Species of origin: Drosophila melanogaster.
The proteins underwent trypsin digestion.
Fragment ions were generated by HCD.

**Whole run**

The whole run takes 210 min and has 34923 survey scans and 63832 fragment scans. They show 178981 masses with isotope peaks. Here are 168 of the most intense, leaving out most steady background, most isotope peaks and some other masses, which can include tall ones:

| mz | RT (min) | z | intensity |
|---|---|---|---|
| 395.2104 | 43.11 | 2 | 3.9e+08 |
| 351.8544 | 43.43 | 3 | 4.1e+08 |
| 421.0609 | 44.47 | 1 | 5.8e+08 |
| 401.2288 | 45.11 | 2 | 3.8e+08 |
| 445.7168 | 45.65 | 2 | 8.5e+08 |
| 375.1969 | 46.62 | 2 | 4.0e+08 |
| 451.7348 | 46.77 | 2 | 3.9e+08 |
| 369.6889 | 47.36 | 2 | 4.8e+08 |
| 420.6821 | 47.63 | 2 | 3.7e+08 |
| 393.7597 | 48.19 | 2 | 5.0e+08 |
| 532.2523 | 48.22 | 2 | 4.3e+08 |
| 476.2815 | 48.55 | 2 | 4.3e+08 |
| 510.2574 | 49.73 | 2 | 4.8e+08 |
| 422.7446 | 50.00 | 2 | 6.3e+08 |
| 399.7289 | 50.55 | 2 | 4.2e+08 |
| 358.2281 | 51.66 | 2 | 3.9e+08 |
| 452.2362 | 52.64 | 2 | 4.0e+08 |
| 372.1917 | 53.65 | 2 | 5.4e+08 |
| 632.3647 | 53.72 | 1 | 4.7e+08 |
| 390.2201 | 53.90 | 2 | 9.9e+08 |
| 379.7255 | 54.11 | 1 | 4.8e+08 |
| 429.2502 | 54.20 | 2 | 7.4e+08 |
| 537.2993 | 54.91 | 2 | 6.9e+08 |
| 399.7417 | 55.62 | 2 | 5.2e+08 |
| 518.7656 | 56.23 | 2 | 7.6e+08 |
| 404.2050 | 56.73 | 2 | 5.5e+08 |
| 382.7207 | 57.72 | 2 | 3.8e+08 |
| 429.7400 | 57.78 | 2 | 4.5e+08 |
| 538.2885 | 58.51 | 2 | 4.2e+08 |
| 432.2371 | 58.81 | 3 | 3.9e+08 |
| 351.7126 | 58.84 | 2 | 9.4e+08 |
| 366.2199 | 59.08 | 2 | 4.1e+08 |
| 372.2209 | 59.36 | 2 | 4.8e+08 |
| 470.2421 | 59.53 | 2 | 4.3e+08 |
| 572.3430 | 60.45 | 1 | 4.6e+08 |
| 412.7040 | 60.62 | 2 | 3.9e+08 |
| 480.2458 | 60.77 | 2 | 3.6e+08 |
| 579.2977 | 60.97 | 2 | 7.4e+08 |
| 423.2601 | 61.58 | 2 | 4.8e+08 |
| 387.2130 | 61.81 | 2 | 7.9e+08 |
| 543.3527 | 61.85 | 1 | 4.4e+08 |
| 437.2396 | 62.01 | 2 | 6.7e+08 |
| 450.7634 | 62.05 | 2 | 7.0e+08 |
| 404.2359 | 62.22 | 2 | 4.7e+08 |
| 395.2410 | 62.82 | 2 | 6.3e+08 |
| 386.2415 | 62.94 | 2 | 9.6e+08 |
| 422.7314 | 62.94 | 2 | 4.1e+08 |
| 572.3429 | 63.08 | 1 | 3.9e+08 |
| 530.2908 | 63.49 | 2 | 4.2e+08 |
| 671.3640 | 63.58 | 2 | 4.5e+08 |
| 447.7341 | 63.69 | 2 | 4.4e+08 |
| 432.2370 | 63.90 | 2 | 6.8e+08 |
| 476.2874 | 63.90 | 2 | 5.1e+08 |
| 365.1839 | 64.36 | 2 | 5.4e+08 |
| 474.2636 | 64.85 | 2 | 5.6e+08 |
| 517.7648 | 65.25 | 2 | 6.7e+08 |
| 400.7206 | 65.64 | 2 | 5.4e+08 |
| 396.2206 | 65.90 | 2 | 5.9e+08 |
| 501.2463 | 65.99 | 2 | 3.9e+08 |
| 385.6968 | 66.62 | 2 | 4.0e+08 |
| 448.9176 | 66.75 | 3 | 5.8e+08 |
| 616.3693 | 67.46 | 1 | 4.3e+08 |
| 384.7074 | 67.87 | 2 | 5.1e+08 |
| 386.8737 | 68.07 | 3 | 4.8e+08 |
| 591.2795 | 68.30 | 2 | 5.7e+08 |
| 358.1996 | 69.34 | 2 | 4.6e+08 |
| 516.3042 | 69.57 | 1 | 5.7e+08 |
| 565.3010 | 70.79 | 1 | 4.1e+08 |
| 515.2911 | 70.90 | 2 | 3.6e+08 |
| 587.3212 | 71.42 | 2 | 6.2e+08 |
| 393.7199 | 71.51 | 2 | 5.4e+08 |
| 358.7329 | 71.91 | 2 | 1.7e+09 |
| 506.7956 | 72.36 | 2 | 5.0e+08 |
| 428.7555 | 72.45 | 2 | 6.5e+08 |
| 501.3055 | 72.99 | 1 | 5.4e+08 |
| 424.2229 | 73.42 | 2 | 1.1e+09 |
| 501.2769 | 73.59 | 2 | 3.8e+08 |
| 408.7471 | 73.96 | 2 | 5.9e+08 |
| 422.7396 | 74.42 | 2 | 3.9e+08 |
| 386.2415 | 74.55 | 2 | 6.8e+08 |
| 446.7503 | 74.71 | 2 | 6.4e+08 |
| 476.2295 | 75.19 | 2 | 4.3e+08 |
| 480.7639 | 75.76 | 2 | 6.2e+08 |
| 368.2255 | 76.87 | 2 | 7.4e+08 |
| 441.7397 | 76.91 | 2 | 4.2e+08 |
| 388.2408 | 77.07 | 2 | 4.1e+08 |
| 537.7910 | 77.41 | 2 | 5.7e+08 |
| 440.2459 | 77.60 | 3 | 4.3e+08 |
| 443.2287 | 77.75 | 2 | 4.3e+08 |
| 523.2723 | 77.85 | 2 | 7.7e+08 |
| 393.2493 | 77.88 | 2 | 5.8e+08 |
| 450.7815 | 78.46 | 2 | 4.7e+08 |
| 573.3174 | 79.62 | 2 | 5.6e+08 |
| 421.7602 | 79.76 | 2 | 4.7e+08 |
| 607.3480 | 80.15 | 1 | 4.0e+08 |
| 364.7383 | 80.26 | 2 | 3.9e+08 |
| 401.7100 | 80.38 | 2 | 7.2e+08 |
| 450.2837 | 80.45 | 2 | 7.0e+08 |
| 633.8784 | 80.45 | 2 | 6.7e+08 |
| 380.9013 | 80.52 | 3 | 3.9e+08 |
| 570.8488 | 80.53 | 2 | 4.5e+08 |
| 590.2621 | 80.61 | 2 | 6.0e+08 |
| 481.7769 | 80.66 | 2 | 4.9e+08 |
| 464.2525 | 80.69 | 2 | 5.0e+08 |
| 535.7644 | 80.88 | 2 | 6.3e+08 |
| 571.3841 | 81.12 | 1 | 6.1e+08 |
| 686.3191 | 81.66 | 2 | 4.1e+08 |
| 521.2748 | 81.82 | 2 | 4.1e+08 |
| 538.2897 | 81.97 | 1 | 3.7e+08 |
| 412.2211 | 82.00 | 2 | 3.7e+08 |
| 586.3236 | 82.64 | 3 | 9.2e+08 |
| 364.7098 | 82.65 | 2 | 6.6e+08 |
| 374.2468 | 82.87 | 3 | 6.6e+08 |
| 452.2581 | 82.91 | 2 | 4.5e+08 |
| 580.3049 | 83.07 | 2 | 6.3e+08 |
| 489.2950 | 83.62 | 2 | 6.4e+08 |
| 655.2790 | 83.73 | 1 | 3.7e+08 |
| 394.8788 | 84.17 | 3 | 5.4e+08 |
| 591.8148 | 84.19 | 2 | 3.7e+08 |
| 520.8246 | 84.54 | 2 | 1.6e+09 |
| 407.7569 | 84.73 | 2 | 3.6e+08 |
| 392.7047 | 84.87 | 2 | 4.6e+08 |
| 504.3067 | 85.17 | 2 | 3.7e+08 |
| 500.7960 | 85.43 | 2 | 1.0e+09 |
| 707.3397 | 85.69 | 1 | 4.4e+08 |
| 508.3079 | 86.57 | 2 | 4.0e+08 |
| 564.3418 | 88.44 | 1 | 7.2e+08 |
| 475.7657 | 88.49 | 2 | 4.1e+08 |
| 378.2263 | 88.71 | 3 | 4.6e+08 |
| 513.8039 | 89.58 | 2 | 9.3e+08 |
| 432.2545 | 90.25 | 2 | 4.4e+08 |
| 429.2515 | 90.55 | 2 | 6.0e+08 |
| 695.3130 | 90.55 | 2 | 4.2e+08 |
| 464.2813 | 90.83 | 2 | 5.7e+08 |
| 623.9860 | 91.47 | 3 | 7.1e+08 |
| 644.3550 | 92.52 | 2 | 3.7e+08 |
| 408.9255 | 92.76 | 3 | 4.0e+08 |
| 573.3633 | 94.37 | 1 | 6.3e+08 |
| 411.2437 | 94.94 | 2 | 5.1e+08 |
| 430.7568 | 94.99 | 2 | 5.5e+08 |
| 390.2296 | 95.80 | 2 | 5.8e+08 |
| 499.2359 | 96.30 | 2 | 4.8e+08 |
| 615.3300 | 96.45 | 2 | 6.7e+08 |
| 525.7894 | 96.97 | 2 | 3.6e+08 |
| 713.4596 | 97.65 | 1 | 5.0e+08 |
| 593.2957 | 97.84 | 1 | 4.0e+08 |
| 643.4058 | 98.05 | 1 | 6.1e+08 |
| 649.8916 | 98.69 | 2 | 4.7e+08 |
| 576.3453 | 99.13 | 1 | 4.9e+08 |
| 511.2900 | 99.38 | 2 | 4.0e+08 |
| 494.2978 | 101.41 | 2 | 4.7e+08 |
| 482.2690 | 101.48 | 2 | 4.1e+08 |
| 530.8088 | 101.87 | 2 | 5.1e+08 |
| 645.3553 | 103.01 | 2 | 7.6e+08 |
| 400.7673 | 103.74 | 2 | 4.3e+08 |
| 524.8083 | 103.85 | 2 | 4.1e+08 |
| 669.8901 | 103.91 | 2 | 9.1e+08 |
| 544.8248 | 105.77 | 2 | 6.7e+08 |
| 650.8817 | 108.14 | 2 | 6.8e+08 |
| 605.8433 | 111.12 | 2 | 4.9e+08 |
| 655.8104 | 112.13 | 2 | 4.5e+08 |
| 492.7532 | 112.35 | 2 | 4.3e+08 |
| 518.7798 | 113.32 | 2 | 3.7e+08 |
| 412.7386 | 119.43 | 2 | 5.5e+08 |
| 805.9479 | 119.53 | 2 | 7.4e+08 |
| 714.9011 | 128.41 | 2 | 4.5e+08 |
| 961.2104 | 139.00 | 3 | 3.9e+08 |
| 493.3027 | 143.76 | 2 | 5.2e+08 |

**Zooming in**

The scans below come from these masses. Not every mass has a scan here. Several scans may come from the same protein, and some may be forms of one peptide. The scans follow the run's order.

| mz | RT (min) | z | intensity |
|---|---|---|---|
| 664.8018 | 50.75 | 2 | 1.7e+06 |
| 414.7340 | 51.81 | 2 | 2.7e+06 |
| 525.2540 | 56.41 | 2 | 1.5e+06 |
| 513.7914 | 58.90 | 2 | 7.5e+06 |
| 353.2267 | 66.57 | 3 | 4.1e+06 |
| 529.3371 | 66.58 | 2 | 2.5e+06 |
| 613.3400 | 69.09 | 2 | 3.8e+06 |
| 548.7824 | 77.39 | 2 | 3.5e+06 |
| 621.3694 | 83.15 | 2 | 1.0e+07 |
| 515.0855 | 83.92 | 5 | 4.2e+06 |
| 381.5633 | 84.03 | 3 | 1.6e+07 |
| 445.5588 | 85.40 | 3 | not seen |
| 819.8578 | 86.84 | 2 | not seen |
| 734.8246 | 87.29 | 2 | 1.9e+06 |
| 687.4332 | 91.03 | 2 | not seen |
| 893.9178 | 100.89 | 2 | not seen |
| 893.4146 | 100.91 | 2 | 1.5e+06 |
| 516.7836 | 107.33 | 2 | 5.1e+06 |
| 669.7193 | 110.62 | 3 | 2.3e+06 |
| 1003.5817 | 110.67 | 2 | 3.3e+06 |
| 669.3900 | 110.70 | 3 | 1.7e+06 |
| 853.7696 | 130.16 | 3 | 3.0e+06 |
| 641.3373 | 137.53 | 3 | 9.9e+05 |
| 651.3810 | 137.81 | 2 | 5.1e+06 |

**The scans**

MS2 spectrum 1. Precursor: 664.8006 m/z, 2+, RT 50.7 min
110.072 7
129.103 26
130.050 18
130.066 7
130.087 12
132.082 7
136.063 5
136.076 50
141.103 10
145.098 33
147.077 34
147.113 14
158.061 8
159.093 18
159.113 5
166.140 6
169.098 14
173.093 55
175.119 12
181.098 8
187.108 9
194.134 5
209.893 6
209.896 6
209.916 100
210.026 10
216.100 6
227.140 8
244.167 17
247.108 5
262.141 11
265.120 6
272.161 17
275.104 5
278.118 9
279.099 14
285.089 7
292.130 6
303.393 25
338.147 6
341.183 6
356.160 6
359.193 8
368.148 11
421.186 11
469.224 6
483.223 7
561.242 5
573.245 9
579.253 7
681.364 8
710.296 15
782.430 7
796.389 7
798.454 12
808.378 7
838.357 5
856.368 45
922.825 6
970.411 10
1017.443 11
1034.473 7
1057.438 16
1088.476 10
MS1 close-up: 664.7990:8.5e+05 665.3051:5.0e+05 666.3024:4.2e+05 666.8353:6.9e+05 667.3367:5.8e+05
Shortlist:
#1 TAVSNPGEHSAMQ (99%)
Source protein: Small ribosomal subunit protein mS29 (mRpS29, Q9W253)
Fragment annotation: 147.08 -> y1+, 278.12 -> y2+, 573.25 -> y5+, 856.37 -> y8+, 970.41 -> y9+, 1057.44 -> y10+, 173.09 -> b2+, 272.16 -> b3+, 359.19 -> b4+, 130.05 -> y1-NH3+, 838.36 -> y8-H2O+, 341.18 -> b4-H2O+, 145.10 -> a2+, 244.17 -> a3+, 356.16 -> int SNPG, 421.19 -> int PGEH, 579.25 -> int PGEHSA, 110.07 -> Imm-H

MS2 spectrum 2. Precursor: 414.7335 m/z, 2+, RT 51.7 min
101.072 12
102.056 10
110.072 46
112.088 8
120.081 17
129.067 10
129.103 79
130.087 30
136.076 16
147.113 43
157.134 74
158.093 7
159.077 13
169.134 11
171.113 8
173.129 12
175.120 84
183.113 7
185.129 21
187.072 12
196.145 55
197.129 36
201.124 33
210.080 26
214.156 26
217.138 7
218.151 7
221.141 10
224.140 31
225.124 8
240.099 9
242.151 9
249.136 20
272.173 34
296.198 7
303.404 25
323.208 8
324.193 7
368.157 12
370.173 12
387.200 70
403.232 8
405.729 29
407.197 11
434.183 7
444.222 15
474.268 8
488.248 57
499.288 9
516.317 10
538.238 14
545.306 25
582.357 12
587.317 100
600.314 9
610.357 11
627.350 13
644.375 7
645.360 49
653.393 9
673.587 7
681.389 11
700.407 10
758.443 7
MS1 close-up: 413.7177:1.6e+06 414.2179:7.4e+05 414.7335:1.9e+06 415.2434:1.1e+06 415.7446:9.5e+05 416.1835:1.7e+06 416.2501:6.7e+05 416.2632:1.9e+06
Shortlist:
#1 QLVTPDR (99%)
Source protein: Small ribosomal subunit protein mS29 (mRpS29, Q9W253)
Fragment annotation: 175.12 -> y1+, 387.20 -> y3+, 488.25 -> y4+, 587.32 -> y5+, 700.41 -> y6+, 242.15 -> b2+, 158.09 -> y1-NH3+, 370.17 -> y3-NH3+, 224.14 -> b2-H2O+, 225.12 -> b2-NH3+, 323.21 -> b3-H2O+, 324.19 -> b3-NH3+, 101.07 -> a1+, 214.16 -> a2+, 405.73 -> precursor-H2O++, 112.09 -> Imm-R-NH3

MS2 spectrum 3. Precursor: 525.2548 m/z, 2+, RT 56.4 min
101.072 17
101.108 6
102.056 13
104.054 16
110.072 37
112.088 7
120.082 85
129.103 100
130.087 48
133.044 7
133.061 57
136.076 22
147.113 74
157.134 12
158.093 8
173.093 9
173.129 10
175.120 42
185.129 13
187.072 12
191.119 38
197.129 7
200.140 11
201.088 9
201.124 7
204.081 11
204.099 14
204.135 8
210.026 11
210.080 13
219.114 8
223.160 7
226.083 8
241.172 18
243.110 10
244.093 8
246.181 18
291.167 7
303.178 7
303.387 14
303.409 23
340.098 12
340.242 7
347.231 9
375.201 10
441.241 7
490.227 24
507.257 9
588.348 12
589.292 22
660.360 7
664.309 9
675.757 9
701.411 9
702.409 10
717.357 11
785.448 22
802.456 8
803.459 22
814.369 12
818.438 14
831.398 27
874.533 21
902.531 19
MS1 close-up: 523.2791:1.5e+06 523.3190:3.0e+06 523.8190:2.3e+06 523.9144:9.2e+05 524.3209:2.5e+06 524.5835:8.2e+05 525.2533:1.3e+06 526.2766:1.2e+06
Shortlist:
#1 AFNQVDAER (99%)
Source protein: IP03290p1 (CG10731-RA, K7SMK4)
Fragment annotation: 175.12 -> y1+, 375.20 -> y3+, 490.23 -> y4+, 589.29 -> y5+, 717.36 -> y6+, 831.40 -> y7+, 219.11 -> b2+, 158.09 -> y1-NH3+, 814.37 -> y7-NH3+, 191.12 -> a2+, 101.07 -> Imm-Q, 102.06 -> Imm-E, 112.09 -> Imm-R-NH3, 120.08 -> Imm-F

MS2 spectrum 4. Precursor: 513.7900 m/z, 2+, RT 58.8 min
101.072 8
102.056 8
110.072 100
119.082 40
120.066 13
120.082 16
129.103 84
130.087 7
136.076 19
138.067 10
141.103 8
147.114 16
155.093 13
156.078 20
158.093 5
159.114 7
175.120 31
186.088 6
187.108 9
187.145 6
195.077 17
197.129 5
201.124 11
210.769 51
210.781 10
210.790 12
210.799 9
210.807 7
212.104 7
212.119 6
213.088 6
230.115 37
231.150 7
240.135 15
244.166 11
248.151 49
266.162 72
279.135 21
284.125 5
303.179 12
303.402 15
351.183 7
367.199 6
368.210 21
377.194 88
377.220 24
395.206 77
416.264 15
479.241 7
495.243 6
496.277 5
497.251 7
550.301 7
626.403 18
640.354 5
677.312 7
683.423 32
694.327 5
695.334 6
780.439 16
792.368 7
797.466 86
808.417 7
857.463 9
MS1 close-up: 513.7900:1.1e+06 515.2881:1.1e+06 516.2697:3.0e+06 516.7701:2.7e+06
Shortlist:
#1 TQNGPLLQR (99%)
Source protein: Small ribosomal subunit protein mS29 (mRpS29, Q9W253)
Fragment annotation: 175.12 -> y1+, 303.18 -> y2+, 416.26 -> y3+, 626.40 -> y5+, 683.42 -> y6+, 797.47 -> y7+, 230.12 -> b2+, 158.09 -> y1-NH3+, 780.44 -> y7-NH3+, 212.10 -> b2-H2O+, 213.09 -> b2-NH3+, 101.07 -> Imm-Q

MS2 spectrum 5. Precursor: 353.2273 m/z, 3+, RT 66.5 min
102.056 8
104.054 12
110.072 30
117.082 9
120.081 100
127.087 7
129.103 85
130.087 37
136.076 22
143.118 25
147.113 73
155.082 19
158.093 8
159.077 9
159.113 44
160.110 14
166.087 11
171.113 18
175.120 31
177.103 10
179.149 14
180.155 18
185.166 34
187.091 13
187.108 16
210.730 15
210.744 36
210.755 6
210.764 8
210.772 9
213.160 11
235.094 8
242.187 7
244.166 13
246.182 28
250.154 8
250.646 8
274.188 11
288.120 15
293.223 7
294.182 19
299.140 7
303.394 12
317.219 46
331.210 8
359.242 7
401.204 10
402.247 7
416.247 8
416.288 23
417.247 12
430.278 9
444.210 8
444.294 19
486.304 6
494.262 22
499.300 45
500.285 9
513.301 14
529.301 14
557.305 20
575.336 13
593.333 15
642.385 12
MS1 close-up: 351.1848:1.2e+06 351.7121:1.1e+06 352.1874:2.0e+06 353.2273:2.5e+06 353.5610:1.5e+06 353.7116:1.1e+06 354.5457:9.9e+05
Shortlist:
#1 LKTGELVAVK (99%)
Source protein: AarF domain-containing kinase 1 (Adck1, Q9W133)
Fragment annotation: 147.11 -> y1+, 246.18 -> y2+, 317.22 -> y3+, 159.11 -> y3++, 416.29 -> y4+, 242.19 -> b2+, 529.30 -> b5+, 642.39 -> b6+, 129.10 -> y1-H2O+, 130.09 -> y1-NH3+, 288.12 -> int TGE, 401.20 -> int TGEL, 102.06 -> Imm-E

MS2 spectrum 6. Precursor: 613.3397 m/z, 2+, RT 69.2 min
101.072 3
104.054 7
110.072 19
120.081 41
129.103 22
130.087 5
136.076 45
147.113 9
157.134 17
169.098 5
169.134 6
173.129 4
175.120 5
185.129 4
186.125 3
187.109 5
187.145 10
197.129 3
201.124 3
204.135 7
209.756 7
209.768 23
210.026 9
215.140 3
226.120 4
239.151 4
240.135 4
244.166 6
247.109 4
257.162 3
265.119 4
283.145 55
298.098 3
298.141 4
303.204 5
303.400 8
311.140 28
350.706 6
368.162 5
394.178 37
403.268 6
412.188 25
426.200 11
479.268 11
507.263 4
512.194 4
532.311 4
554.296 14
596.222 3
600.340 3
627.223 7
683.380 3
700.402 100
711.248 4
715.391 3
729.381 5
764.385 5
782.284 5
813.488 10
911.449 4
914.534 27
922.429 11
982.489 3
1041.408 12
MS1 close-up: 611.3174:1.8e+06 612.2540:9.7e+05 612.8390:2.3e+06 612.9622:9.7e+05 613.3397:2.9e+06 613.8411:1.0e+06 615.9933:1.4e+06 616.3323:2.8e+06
Shortlist:
#1 FYTIPAEQKK picked at isotope +1 (99%)
Source protein: Small ribosomal subunit protein mS29 (mRpS29, Q9W253)
Fragment annotation: 147.11 -> y1+, 403.27 -> y3+, 532.31 -> y4+, 700.40 -> y6+, 350.71 -> y6++, 813.49 -> y7+, 914.53 -> y8+, 311.14 -> b2+, 412.19 -> b3+, 129.10 -> y1-H2O+, 130.09 -> y1-NH3+, 683.38 -> y6-NH3+, 394.18 -> b3-H2O+, 507.26 -> b4-H2O+, 283.15 -> a2+, 169.10 -> int PA, 187.15 -> int TI-CO, 197.13 -> int TI-H2O, 215.14 -> int TI, 247.11 -> int YT-H2O, 257.16 -> int QK, 265.12 -> int YT, 298.14 -> int PAE, 426.20 -> int PAEQ, 554.30 -> int PAEQK, 101.07 -> Imm-Q, 120.08 -> Imm-F, 136.08 -> Imm-Y

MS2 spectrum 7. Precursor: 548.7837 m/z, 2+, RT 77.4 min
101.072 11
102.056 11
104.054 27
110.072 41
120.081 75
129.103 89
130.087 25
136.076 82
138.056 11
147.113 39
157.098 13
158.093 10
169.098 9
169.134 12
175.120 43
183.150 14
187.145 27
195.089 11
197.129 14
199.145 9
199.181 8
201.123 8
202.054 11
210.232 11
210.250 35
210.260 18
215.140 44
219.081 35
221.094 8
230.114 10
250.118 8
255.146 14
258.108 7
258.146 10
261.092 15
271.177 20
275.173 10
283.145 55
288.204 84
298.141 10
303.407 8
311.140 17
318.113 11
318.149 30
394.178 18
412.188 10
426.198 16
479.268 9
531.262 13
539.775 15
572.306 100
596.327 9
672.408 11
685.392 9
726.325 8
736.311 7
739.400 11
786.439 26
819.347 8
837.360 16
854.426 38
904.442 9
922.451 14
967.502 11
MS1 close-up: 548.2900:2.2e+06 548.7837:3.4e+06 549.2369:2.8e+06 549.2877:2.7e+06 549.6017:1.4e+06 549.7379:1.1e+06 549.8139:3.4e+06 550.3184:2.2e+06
Shortlist:
#1 FYTIPAEQK (90%)
Source protein: Small ribosomal subunit protein mS29 (mRpS29, Q9W253)
Fragment annotation: 147.11 -> y1+, 275.17 -> y2+, 572.31 -> y5+, 685.39 -> y6+, 786.44 -> y7+, 311.14 -> b2+, 412.19 -> b3+, 129.10 -> y1-H2O+, 130.09 -> y1-NH3+, 258.15 -> y2-NH3+, 394.18 -> b3-H2O+, 283.15 -> a2+, 298.14 -> int PAE, 426.20 -> int PAEQ, 101.07 -> Imm-Q, 102.06 -> Imm-E, 120.08 -> Imm-F, 136.08 -> Imm-Y

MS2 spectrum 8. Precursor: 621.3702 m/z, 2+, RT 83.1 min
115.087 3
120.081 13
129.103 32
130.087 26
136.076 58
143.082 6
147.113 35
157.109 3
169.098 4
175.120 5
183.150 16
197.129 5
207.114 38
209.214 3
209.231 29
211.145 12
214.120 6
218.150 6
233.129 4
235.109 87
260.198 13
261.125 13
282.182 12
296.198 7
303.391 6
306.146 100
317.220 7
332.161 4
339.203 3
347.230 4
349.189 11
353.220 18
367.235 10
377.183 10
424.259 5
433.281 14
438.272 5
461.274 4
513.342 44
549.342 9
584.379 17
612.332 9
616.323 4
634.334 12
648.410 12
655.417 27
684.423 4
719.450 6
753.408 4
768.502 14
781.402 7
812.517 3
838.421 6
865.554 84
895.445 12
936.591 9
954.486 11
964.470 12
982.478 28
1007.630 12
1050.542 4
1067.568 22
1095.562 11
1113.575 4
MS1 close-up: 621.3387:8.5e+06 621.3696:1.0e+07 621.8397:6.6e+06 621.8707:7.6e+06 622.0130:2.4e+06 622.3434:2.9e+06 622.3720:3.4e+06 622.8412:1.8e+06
Shortlist:
#1 YAAAPLAAPVVAK (99%)
Source protein: GEO07833p1 (Dmel\CG18294, Q9VVZ7)
Fragment annotation: 147.11 -> y1+, 218.15 -> y2+, 317.22 -> y3+, 513.34 -> y5+, 584.38 -> y6+, 655.42 -> y7+, 768.50 -> y8+, 865.55 -> y9+, 433.28 -> y9++, 936.59 -> y10+, 1007.63 -> y11+, 235.11 -> b2+, 306.15 -> b3+, 377.18 -> b4+, 129.10 -> y1-H2O+, 130.09 -> y1-NH3+, 207.11 -> a2+, 349.19 -> a4+, 115.09 -> int AA-CO, 143.08 -> int AA, 169.10 -> int AP, 183.15 -> int PL-CO, 197.13 -> int PV, 211.15 -> int PL, 214.12 -> int AAA, 282.18 -> int APL, 296.20 -> int PVV, 339.20 -> int AAPV, 353.22 -> int AAPL, 367.24 -> int APVV, 549.34 -> int PLAAPV, 136.08 -> Imm-Y

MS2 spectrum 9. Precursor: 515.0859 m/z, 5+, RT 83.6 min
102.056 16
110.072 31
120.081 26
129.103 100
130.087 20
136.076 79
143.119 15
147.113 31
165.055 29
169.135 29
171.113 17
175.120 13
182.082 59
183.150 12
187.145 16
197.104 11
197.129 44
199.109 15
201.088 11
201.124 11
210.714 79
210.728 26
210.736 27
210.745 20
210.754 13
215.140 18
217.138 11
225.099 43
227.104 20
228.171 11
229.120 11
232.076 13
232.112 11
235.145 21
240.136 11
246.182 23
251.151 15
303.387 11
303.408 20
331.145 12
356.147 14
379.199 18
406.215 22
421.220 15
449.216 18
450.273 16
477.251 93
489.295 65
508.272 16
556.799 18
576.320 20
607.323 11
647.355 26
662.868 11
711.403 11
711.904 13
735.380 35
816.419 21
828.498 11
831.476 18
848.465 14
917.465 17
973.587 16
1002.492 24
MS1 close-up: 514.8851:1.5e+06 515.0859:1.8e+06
Shortlist: no reliable match
Some peaks fit a peptide that may have been co-isolated: ELSHPIAREPPIVKPEEAVAC(cam)VK (5+, m/z 514.68): 147.11 -> y1+, 246.18 -> y2+, 406.22 -> y3+, 477.25 -> y4+, 576.32 -> y5+, 647.36 -> y6+, 1002.49 -> y9+

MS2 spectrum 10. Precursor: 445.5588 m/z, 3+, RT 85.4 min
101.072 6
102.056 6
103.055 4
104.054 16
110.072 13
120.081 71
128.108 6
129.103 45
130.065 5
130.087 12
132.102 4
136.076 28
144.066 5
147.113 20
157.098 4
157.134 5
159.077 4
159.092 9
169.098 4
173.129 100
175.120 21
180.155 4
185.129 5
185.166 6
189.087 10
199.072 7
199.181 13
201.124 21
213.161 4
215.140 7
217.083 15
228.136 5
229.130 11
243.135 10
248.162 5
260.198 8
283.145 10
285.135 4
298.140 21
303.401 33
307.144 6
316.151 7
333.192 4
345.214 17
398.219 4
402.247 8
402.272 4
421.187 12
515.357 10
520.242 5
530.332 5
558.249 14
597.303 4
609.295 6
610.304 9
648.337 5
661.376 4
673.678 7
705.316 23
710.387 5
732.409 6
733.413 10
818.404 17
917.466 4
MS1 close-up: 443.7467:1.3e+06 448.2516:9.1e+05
Shortlist:
#1 SIDTVIFHNC(cam)K picked at isotope +1 (99%)
Source protein: IP03290p1 (CG10731-RA, K7SMK4)
Fragment annotation: 147.11 -> y1+, 307.14 -> y2+, 421.19 -> y3+, 558.25 -> y4+, 705.32 -> y5+, 818.40 -> y6+, 917.47 -> y7+, 201.12 -> b2+, 316.15 -> b3+, 129.10 -> y1-H2O+, 130.09 -> y1-NH3+, 298.14 -> b3-H2O+, 173.13 -> a2+, 185.17 -> int VI-CO, 189.09 -> int DT-CO, 199.07 -> int DT-H2O, 213.16 -> int VI, 217.08 -> int DT, 285.14 -> int FH, 398.22 -> int IFH, 110.07 -> Imm-H, 120.08 -> Imm-F

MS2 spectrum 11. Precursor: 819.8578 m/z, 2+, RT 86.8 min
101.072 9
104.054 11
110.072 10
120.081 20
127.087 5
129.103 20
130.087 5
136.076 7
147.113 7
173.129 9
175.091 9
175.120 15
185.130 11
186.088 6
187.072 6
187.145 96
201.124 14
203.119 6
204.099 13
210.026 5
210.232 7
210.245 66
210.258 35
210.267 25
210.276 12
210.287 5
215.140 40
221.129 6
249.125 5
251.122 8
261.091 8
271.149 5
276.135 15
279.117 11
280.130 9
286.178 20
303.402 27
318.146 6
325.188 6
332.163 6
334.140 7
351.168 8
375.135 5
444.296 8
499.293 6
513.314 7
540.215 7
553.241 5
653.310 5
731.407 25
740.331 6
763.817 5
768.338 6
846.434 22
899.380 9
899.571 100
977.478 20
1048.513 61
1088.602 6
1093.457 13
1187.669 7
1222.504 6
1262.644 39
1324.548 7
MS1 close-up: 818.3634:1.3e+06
Shortlist:
#1 IAMTEGHMDSYMPR (85%)
Source protein: Small ribosomal subunit protein mS29 (mRpS29, Q9W253)
Fragment annotation: 175.12 -> y1+, 653.31 -> y5+, 768.34 -> y6+, 899.38 -> y7+, 1093.46 -> y9+, 1222.50 -> y10+, 185.13 -> b2+, 104.05 -> Imm-M, 110.07 -> Imm-H, 136.08 -> Imm-Y

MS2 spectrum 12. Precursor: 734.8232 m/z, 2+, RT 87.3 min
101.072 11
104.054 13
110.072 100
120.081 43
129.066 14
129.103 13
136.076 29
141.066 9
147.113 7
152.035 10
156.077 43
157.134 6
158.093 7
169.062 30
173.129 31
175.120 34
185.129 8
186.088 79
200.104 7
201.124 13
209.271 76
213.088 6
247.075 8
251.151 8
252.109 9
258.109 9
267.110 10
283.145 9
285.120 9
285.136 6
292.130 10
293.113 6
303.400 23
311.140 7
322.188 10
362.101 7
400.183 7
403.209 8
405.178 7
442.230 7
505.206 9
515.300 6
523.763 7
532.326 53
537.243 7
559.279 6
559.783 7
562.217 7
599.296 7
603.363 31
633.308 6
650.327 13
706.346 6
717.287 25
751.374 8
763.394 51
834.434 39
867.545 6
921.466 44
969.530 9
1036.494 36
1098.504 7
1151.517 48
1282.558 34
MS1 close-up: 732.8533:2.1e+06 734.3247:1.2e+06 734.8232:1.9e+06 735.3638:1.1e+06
Shortlist:
#1 GQMDDSAC(cam)APIFR picked at isotope +1 (99%)
Source protein: TP53-regulated inhibitor of apoptosis 1 (Triap1, A1ZAX2)
Fragment annotation: 175.12 -> y1+, 322.19 -> y2+, 532.33 -> y4+, 603.36 -> y5+, 763.39 -> y6+, 834.43 -> y7+, 921.47 -> y8+, 1036.49 -> y9+, 1151.52 -> y10+, 1282.56 -> y11+, 186.09 -> b2+, 515.30 -> y4-NH3+, 169.06 -> b2-NH3+, 158.09 -> a2+, 247.08 -> int MD, 362.10 -> int MDD, 101.07 -> Imm-Q, 104.05 -> Imm-M, 120.08 -> Imm-F

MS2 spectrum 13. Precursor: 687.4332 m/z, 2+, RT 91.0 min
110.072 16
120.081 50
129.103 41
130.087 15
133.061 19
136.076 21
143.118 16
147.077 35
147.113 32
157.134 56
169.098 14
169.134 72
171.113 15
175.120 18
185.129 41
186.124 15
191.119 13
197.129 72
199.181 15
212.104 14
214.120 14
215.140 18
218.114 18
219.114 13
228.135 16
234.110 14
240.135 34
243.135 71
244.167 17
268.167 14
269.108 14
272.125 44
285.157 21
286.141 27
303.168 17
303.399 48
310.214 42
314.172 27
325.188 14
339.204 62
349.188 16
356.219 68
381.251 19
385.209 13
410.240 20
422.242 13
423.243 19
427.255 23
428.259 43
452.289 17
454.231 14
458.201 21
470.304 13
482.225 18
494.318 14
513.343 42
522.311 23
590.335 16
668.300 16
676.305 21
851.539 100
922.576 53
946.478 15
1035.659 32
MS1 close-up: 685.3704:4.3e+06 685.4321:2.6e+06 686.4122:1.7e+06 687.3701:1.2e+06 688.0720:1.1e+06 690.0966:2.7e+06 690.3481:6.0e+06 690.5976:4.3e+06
Shortlist:
#1 AAPVIAPVAAPVVAK (90%)
Source protein: GEO07833p1 (Dmel\CG18294, Q9VVZ7)
Fragment annotation: 147.11 -> y1+, 513.34 -> y5+, 851.54 -> y9+, 922.58 -> y10+, 1035.66 -> y11+, 240.14 -> b3+, 339.20 -> b4+, 452.29 -> b5+, 129.10 -> y1-H2O+, 130.09 -> y1-NH3+, 268.17 -> int APV, 310.21 -> int PVI, 381.25 -> int APVI

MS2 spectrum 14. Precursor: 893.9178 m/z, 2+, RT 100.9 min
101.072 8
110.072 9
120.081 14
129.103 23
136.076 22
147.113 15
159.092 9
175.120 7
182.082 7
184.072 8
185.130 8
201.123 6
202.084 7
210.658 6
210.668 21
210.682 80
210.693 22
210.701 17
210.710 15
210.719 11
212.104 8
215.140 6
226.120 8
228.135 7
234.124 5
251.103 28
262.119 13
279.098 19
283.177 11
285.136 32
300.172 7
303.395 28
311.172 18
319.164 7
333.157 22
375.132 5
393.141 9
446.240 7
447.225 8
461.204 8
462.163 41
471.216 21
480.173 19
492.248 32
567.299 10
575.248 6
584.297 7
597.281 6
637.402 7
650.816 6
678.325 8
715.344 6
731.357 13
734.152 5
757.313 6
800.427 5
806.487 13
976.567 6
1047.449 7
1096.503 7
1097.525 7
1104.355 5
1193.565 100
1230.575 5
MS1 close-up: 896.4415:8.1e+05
Shortlist:
#1 DYNSLPGENTQFC(cam)IK picked at isotope +1 (99%)
Source protein: IP03290p1 (CG10731-RA, K7SMK4)
Fragment annotation: 147.11 -> y1+, 567.30 -> y4+, 1096.50 -> y9+, 1193.57 -> y10+, 597.28 -> y10++, 279.10 -> b2+, 393.14 -> b3+, 480.17 -> b4+, 129.10 -> y1-H2O+, 678.33 -> y5-NH3+, 375.13 -> b3-H2O+, 462.16 -> b4-H2O+, 575.25 -> b5-H2O+, 251.10 -> a2+, 101.07 -> Imm-Q, 120.08 -> Imm-F, 136.08 -> Imm-Y

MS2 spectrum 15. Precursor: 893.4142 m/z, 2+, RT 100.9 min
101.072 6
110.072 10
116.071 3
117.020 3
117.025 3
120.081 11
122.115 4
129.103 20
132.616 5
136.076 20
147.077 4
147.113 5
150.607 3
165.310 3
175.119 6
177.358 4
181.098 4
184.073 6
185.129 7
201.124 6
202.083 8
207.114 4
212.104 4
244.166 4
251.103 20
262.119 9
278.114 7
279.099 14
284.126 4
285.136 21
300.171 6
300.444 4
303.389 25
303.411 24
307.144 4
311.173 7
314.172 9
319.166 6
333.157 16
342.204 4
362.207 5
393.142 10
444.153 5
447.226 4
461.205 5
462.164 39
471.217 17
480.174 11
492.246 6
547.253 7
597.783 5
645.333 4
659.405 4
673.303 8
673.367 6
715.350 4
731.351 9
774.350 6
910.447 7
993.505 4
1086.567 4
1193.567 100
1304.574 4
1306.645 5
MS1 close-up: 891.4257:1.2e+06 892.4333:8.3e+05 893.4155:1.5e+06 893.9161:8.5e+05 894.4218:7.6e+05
Shortlist:
#1 DYNSLPGENTQFC(cam)IK (85%)
Source protein: IP03290p1 (CG10731-RA, K7SMK4)
Fragment annotation: 147.11 -> y1+, 910.45 -> y7+, 1193.57 -> y10+, 1306.65 -> y11+, 279.10 -> b2+, 393.14 -> b3+, 480.17 -> b4+, 129.10 -> y1-H2O+, 462.16 -> b4-H2O+, 251.10 -> a2+, 284.13 -> int PGE, 101.07 -> Imm-Q, 120.08 -> Imm-F, 136.08 -> Imm-Y

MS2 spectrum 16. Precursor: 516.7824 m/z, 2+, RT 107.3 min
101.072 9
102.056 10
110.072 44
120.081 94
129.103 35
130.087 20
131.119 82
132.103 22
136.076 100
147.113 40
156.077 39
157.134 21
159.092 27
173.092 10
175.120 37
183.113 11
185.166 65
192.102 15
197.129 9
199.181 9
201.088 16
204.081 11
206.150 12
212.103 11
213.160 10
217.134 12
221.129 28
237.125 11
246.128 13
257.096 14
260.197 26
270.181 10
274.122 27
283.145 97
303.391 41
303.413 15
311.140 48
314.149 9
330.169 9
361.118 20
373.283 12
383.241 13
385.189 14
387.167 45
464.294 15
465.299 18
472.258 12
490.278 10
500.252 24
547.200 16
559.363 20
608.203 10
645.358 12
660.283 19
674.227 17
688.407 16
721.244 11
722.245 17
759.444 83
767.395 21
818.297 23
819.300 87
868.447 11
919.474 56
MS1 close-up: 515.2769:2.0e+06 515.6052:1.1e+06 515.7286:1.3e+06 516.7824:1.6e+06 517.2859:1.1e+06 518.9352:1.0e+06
Shortlist:
#1 LC(cam)AEWIIK (99%)
Source protein: IP03290p1 (CG10731-RA, K7SMK4)
Fragment annotation: 147.11 -> y1+, 260.20 -> y2+, 373.28 -> y3+, 559.36 -> y4+, 688.41 -> y5+, 759.44 -> y6+, 919.47 -> y7+, 274.12 -> b2+, 660.28 -> b5+, 129.10 -> y1-H2O+, 130.09 -> y1-NH3+, 868.45 -> b7-H2O+, 246.13 -> a2+, 361.12 -> int C(cam)AE, 387.17 -> int AEW, 500.25 -> int AEWI, 547.20 -> int C(cam)AEW, 102.06 -> Imm-E, 159.09 -> Imm-W

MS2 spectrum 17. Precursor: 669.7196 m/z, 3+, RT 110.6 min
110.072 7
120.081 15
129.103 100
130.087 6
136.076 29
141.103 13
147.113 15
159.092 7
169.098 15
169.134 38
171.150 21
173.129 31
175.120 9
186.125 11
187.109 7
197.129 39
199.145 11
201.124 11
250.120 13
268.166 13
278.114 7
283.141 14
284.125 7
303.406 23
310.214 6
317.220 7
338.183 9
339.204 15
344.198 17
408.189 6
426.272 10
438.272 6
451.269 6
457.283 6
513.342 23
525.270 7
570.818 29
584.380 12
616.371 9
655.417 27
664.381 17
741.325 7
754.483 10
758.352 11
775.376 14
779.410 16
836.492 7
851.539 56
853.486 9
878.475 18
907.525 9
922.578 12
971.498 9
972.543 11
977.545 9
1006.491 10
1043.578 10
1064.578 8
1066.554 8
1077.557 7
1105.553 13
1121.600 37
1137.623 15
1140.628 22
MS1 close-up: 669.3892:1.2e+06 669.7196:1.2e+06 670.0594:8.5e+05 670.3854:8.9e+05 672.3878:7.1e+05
Shortlist:
#1 NYNGIAAAPVIAPVAAPVVAK picked at isotope +1 (85%)
Source protein: GEO07833p1 (Dmel\CG18294, Q9VVZ7)
Fragment annotation: 147.11 -> y1+, 317.22 -> y3+, 513.34 -> y5+, 584.38 -> y6+, 655.42 -> y7+, 754.48 -> y8+, 851.54 -> y9+, 426.27 -> y9++, 922.58 -> y10+, 278.11 -> b2+, 775.38 -> b8+, 971.50 -> b10+, 129.10 -> y1-H2O+, 130.09 -> y1-NH3+, 201.12 -> y2-NH3+, 758.35 -> b8-NH3+, 250.12 -> a2+, 268.17 -> int APV, 310.21 -> int PVI, 339.20 -> int AAPV, 136.08 -> Imm-Y

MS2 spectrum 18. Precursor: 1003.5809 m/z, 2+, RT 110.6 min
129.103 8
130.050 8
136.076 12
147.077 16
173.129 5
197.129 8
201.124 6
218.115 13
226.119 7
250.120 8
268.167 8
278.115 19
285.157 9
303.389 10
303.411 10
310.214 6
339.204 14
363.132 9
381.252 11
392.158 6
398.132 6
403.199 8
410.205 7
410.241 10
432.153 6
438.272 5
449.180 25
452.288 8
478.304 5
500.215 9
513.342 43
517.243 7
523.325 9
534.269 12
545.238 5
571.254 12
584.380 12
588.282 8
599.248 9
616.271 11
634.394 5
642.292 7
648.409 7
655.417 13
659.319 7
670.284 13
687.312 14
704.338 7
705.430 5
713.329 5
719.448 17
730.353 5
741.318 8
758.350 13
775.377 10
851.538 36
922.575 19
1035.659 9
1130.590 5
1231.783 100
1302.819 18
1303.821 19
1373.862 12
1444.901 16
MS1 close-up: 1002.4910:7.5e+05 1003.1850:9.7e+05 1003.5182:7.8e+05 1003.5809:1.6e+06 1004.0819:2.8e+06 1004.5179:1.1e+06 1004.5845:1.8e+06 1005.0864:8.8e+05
Compared with scan 13, the neutral mass is about 632.30 Da heavier. Recurring here: that scan's y5+, y9+, y10+ and y11+.
Shortlist:
#1 NYNGIAAAPVIAPVAAPVVAK (99%)
Source protein: GEO07833p1 (Dmel\CG18294, Q9VVZ7)
Fragment annotation: 513.34 -> y5+, 584.38 -> y6+, 655.42 -> y7+, 851.54 -> y9+, 922.58 -> y10+, 1035.66 -> y11+, 1231.78 -> y13+, 1302.82 -> y14+, 1373.86 -> y15+, 1444.90 -> y16+, 278.12 -> b2+, 392.16 -> b3+, 449.18 -> b4+, 704.34 -> b7+, 775.38 -> b8+, 129.10 -> y1-H2O+, 201.12 -> y2-NH3+, 432.15 -> b4-NH3+, 545.24 -> b5-NH3+, 616.27 -> b6-NH3+, 687.31 -> b7-NH3+, 758.35 -> b8-NH3+, 250.12 -> a2+, 197.13 -> int PV, 268.17 -> int APV, 285.16 -> int NGI, 310.21 -> int PVI, 339.20 -> int AAPV, 381.25 -> int APVI, 478.30 -> int PVIAP, 136.08 -> Imm-Y, 1303.82 -> y14+ 13C

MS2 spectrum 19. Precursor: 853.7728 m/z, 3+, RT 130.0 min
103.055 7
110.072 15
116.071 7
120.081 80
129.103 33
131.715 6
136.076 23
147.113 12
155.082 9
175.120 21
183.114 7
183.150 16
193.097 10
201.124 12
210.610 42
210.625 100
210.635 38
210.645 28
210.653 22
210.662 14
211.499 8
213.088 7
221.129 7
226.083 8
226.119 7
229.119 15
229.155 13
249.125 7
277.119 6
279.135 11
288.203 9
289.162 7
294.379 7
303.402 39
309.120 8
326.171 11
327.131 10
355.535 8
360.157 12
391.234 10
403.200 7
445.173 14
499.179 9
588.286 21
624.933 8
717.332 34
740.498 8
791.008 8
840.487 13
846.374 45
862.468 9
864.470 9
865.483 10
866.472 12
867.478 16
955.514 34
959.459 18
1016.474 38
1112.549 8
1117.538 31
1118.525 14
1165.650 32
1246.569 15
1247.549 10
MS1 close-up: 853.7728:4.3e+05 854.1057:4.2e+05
Shortlist:
#1 KIDLQEIDPIFETGLEENNANR picked at isotope +1 (90%)
Source protein: TP53-regulated inhibitor of apoptosis 1 (Triap1, A1ZAX2)
Fragment annotation: 175.12 -> y1+, 289.16 -> y2+, 588.29 -> y5+, 717.33 -> y6+, 846.37 -> y7+, 959.46 -> y8+, 1016.47 -> y9+, 1117.54 -> y10+, 1246.57 -> y11+, 840.49 -> b7+, 955.51 -> b8+, 1165.65 -> b10+, 326.17 -> int IDP, 120.08 -> Imm-F

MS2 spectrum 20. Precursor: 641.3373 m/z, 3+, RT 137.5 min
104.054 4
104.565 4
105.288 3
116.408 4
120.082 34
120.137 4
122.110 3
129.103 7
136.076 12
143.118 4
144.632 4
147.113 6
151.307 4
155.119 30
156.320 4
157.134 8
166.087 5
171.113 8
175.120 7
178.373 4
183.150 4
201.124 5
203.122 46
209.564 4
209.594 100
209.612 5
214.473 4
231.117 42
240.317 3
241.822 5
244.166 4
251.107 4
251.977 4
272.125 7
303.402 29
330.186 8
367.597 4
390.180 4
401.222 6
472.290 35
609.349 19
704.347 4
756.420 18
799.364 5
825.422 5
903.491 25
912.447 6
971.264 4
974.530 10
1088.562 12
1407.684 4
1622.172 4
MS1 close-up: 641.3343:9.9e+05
Shortlist:
#1 VMVAIDGFNAFFHPVTR picked at isotope +1 (99%)
Source protein: Small ribosomal subunit protein mS29 (mRpS29, Q9W253)
Fragment annotation: 175.12 -> y1+, 472.29 -> y4+, 609.35 -> y5+, 756.42 -> y6+, 903.49 -> y7+, 974.53 -> y8+, 1088.56 -> y9+, 1407.68 -> y12+, 704.35 -> y12++, 231.12 -> b2+, 330.19 -> b3+, 401.22 -> b4+, 203.12 -> a2+, 143.12 -> int VA-CO, 171.11 -> int VA, 201.12 -> int VT, 390.18 -> int GFNA, 104.05 -> Imm-M, 120.08 -> Imm-F

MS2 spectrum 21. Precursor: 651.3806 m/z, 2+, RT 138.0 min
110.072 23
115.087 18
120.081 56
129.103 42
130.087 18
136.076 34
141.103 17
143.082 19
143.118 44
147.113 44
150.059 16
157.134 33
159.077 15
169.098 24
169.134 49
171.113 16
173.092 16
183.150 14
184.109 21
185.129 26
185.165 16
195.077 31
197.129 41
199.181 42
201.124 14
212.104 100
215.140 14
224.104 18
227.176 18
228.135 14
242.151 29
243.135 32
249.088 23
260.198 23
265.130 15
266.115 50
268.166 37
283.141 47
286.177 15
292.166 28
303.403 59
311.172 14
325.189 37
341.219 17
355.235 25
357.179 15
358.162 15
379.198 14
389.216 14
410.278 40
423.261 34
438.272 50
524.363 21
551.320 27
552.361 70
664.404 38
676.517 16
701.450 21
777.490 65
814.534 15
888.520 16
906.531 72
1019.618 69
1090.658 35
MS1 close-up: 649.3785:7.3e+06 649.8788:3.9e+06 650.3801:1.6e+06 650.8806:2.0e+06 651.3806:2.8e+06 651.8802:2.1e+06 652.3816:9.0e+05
Shortlist:
#1 NPALELLQYIK (99%)
Source protein: Small ribosomal subunit protein mS29 (mRpS29, Q9W253)
Fragment annotation: 147.11 -> y1+, 260.20 -> y2+, 423.26 -> y3+, 551.32 -> y4+, 664.40 -> y5+, 777.49 -> y6+, 906.53 -> y7+, 1019.62 -> y8+, 1090.66 -> y9+, 212.10 -> b2+, 283.14 -> b3+, 129.10 -> y1-H2O+, 130.09 -> y1-NH3+, 888.52 -> y7-H2O+, 195.08 -> b2-NH3+, 265.13 -> b3-H2O+, 266.12 -> b3-NH3+, 379.20 -> b4-NH3+, 184.11 -> a2+, 355.24 -> int LLQ, 136.08 -> Imm-Y

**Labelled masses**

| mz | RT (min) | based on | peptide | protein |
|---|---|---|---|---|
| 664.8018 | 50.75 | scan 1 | TAVSNPGEHSAMQ | mRpS29 |
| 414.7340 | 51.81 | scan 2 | QLVTPDR | mRpS29 |
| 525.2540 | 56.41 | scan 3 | AFNQVDAER | IP03290p1 (K7SMK4) |
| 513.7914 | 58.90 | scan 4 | TQNGPLLQR | mRpS29 |
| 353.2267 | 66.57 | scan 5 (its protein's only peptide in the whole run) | LKTGELVAVK | Adck1 (rests on one peptide) |
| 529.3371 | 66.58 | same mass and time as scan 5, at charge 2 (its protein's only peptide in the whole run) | LKTGELVAVK | Adck1 (rests on one peptide) |
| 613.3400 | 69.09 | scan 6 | FYTIPAEQKK picked at isotope +1 | mRpS29 |
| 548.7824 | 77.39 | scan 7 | FYTIPAEQK | mRpS29 |
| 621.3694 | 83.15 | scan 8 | YAAAPLAAPVVAK | GEO07833p1 (Q9VVZ7) |
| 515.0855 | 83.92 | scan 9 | unknown | - |
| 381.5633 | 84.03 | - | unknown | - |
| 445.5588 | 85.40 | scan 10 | SIDTVIFHNC(cam)K picked at isotope +1 | IP03290p1 (K7SMK4) |
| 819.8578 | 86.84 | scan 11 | IAMTEGHMDSYMPR | mRpS29 |
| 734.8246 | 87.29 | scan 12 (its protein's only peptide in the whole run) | GQMDDSAC(cam)APIFR picked at isotope +1 | Triap1 (rests on one peptide) |
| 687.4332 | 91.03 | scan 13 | AAPVIAPVAAPVVAK | GEO07833p1 (Q9VVZ7) |
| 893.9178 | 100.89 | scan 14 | DYNSLPGENTQFC(cam)IK picked at isotope +1 | IP03290p1 (K7SMK4) |
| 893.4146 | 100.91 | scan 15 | DYNSLPGENTQFC(cam)IK | IP03290p1 (K7SMK4) |
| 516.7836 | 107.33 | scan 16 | LC(cam)AEWIIK | IP03290p1 (K7SMK4) |
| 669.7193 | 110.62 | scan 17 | NYNGIAAAPVIAPVAAPVVAK picked at isotope +1 | GEO07833p1 (Q9VVZ7) |
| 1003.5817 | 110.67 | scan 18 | NYNGIAAAPVIAPVAAPVVAK | GEO07833p1 (Q9VVZ7) |
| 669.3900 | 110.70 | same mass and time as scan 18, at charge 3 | NYNGIAAAPVIAPVAAPVVAK | GEO07833p1 (Q9VVZ7) |
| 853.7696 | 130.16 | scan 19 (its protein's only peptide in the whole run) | KIDLQEIDPIFETGLEENNANR picked at isotope +1 | Triap1 (rests on one peptide) |
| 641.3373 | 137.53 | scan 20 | VMVAIDGFNAFFHPVTR picked at isotope +1 | mRpS29 |
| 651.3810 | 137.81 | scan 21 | NPALELLQYIK | mRpS29 |

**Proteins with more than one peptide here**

- Scans 1, 2, 4, 6, 7, 11, 20 and 21: 8 peptides of Small ribosomal subunit protein mS29 (mRpS29, Q9W253). These scans cover residues 44-56, 60-69, 97-107, 187-195, 254-270, 277-283 and 310-323 of its 392 residues.
- Scans 3, 10, 14, 15 and 16: 4 peptides of IP03290p1 (CG10731-RA, K7SMK4). These scans cover residues 43-51, 60-67, 84-98 and 120-130 of its 215 residues.
- Scans 8, 13, 17 and 18: 3 peptides of GEO07833p1 (Dmel\CG18294, Q9VVZ7). These scans cover residues 65-98 of its 141 residues.
- Scans 12 and 19: 2 peptides of TP53-regulated inhibitor of apoptosis 1 (Triap1, A1ZAX2). These scans cover residues 30-42 and 56-77 of its 88 residues.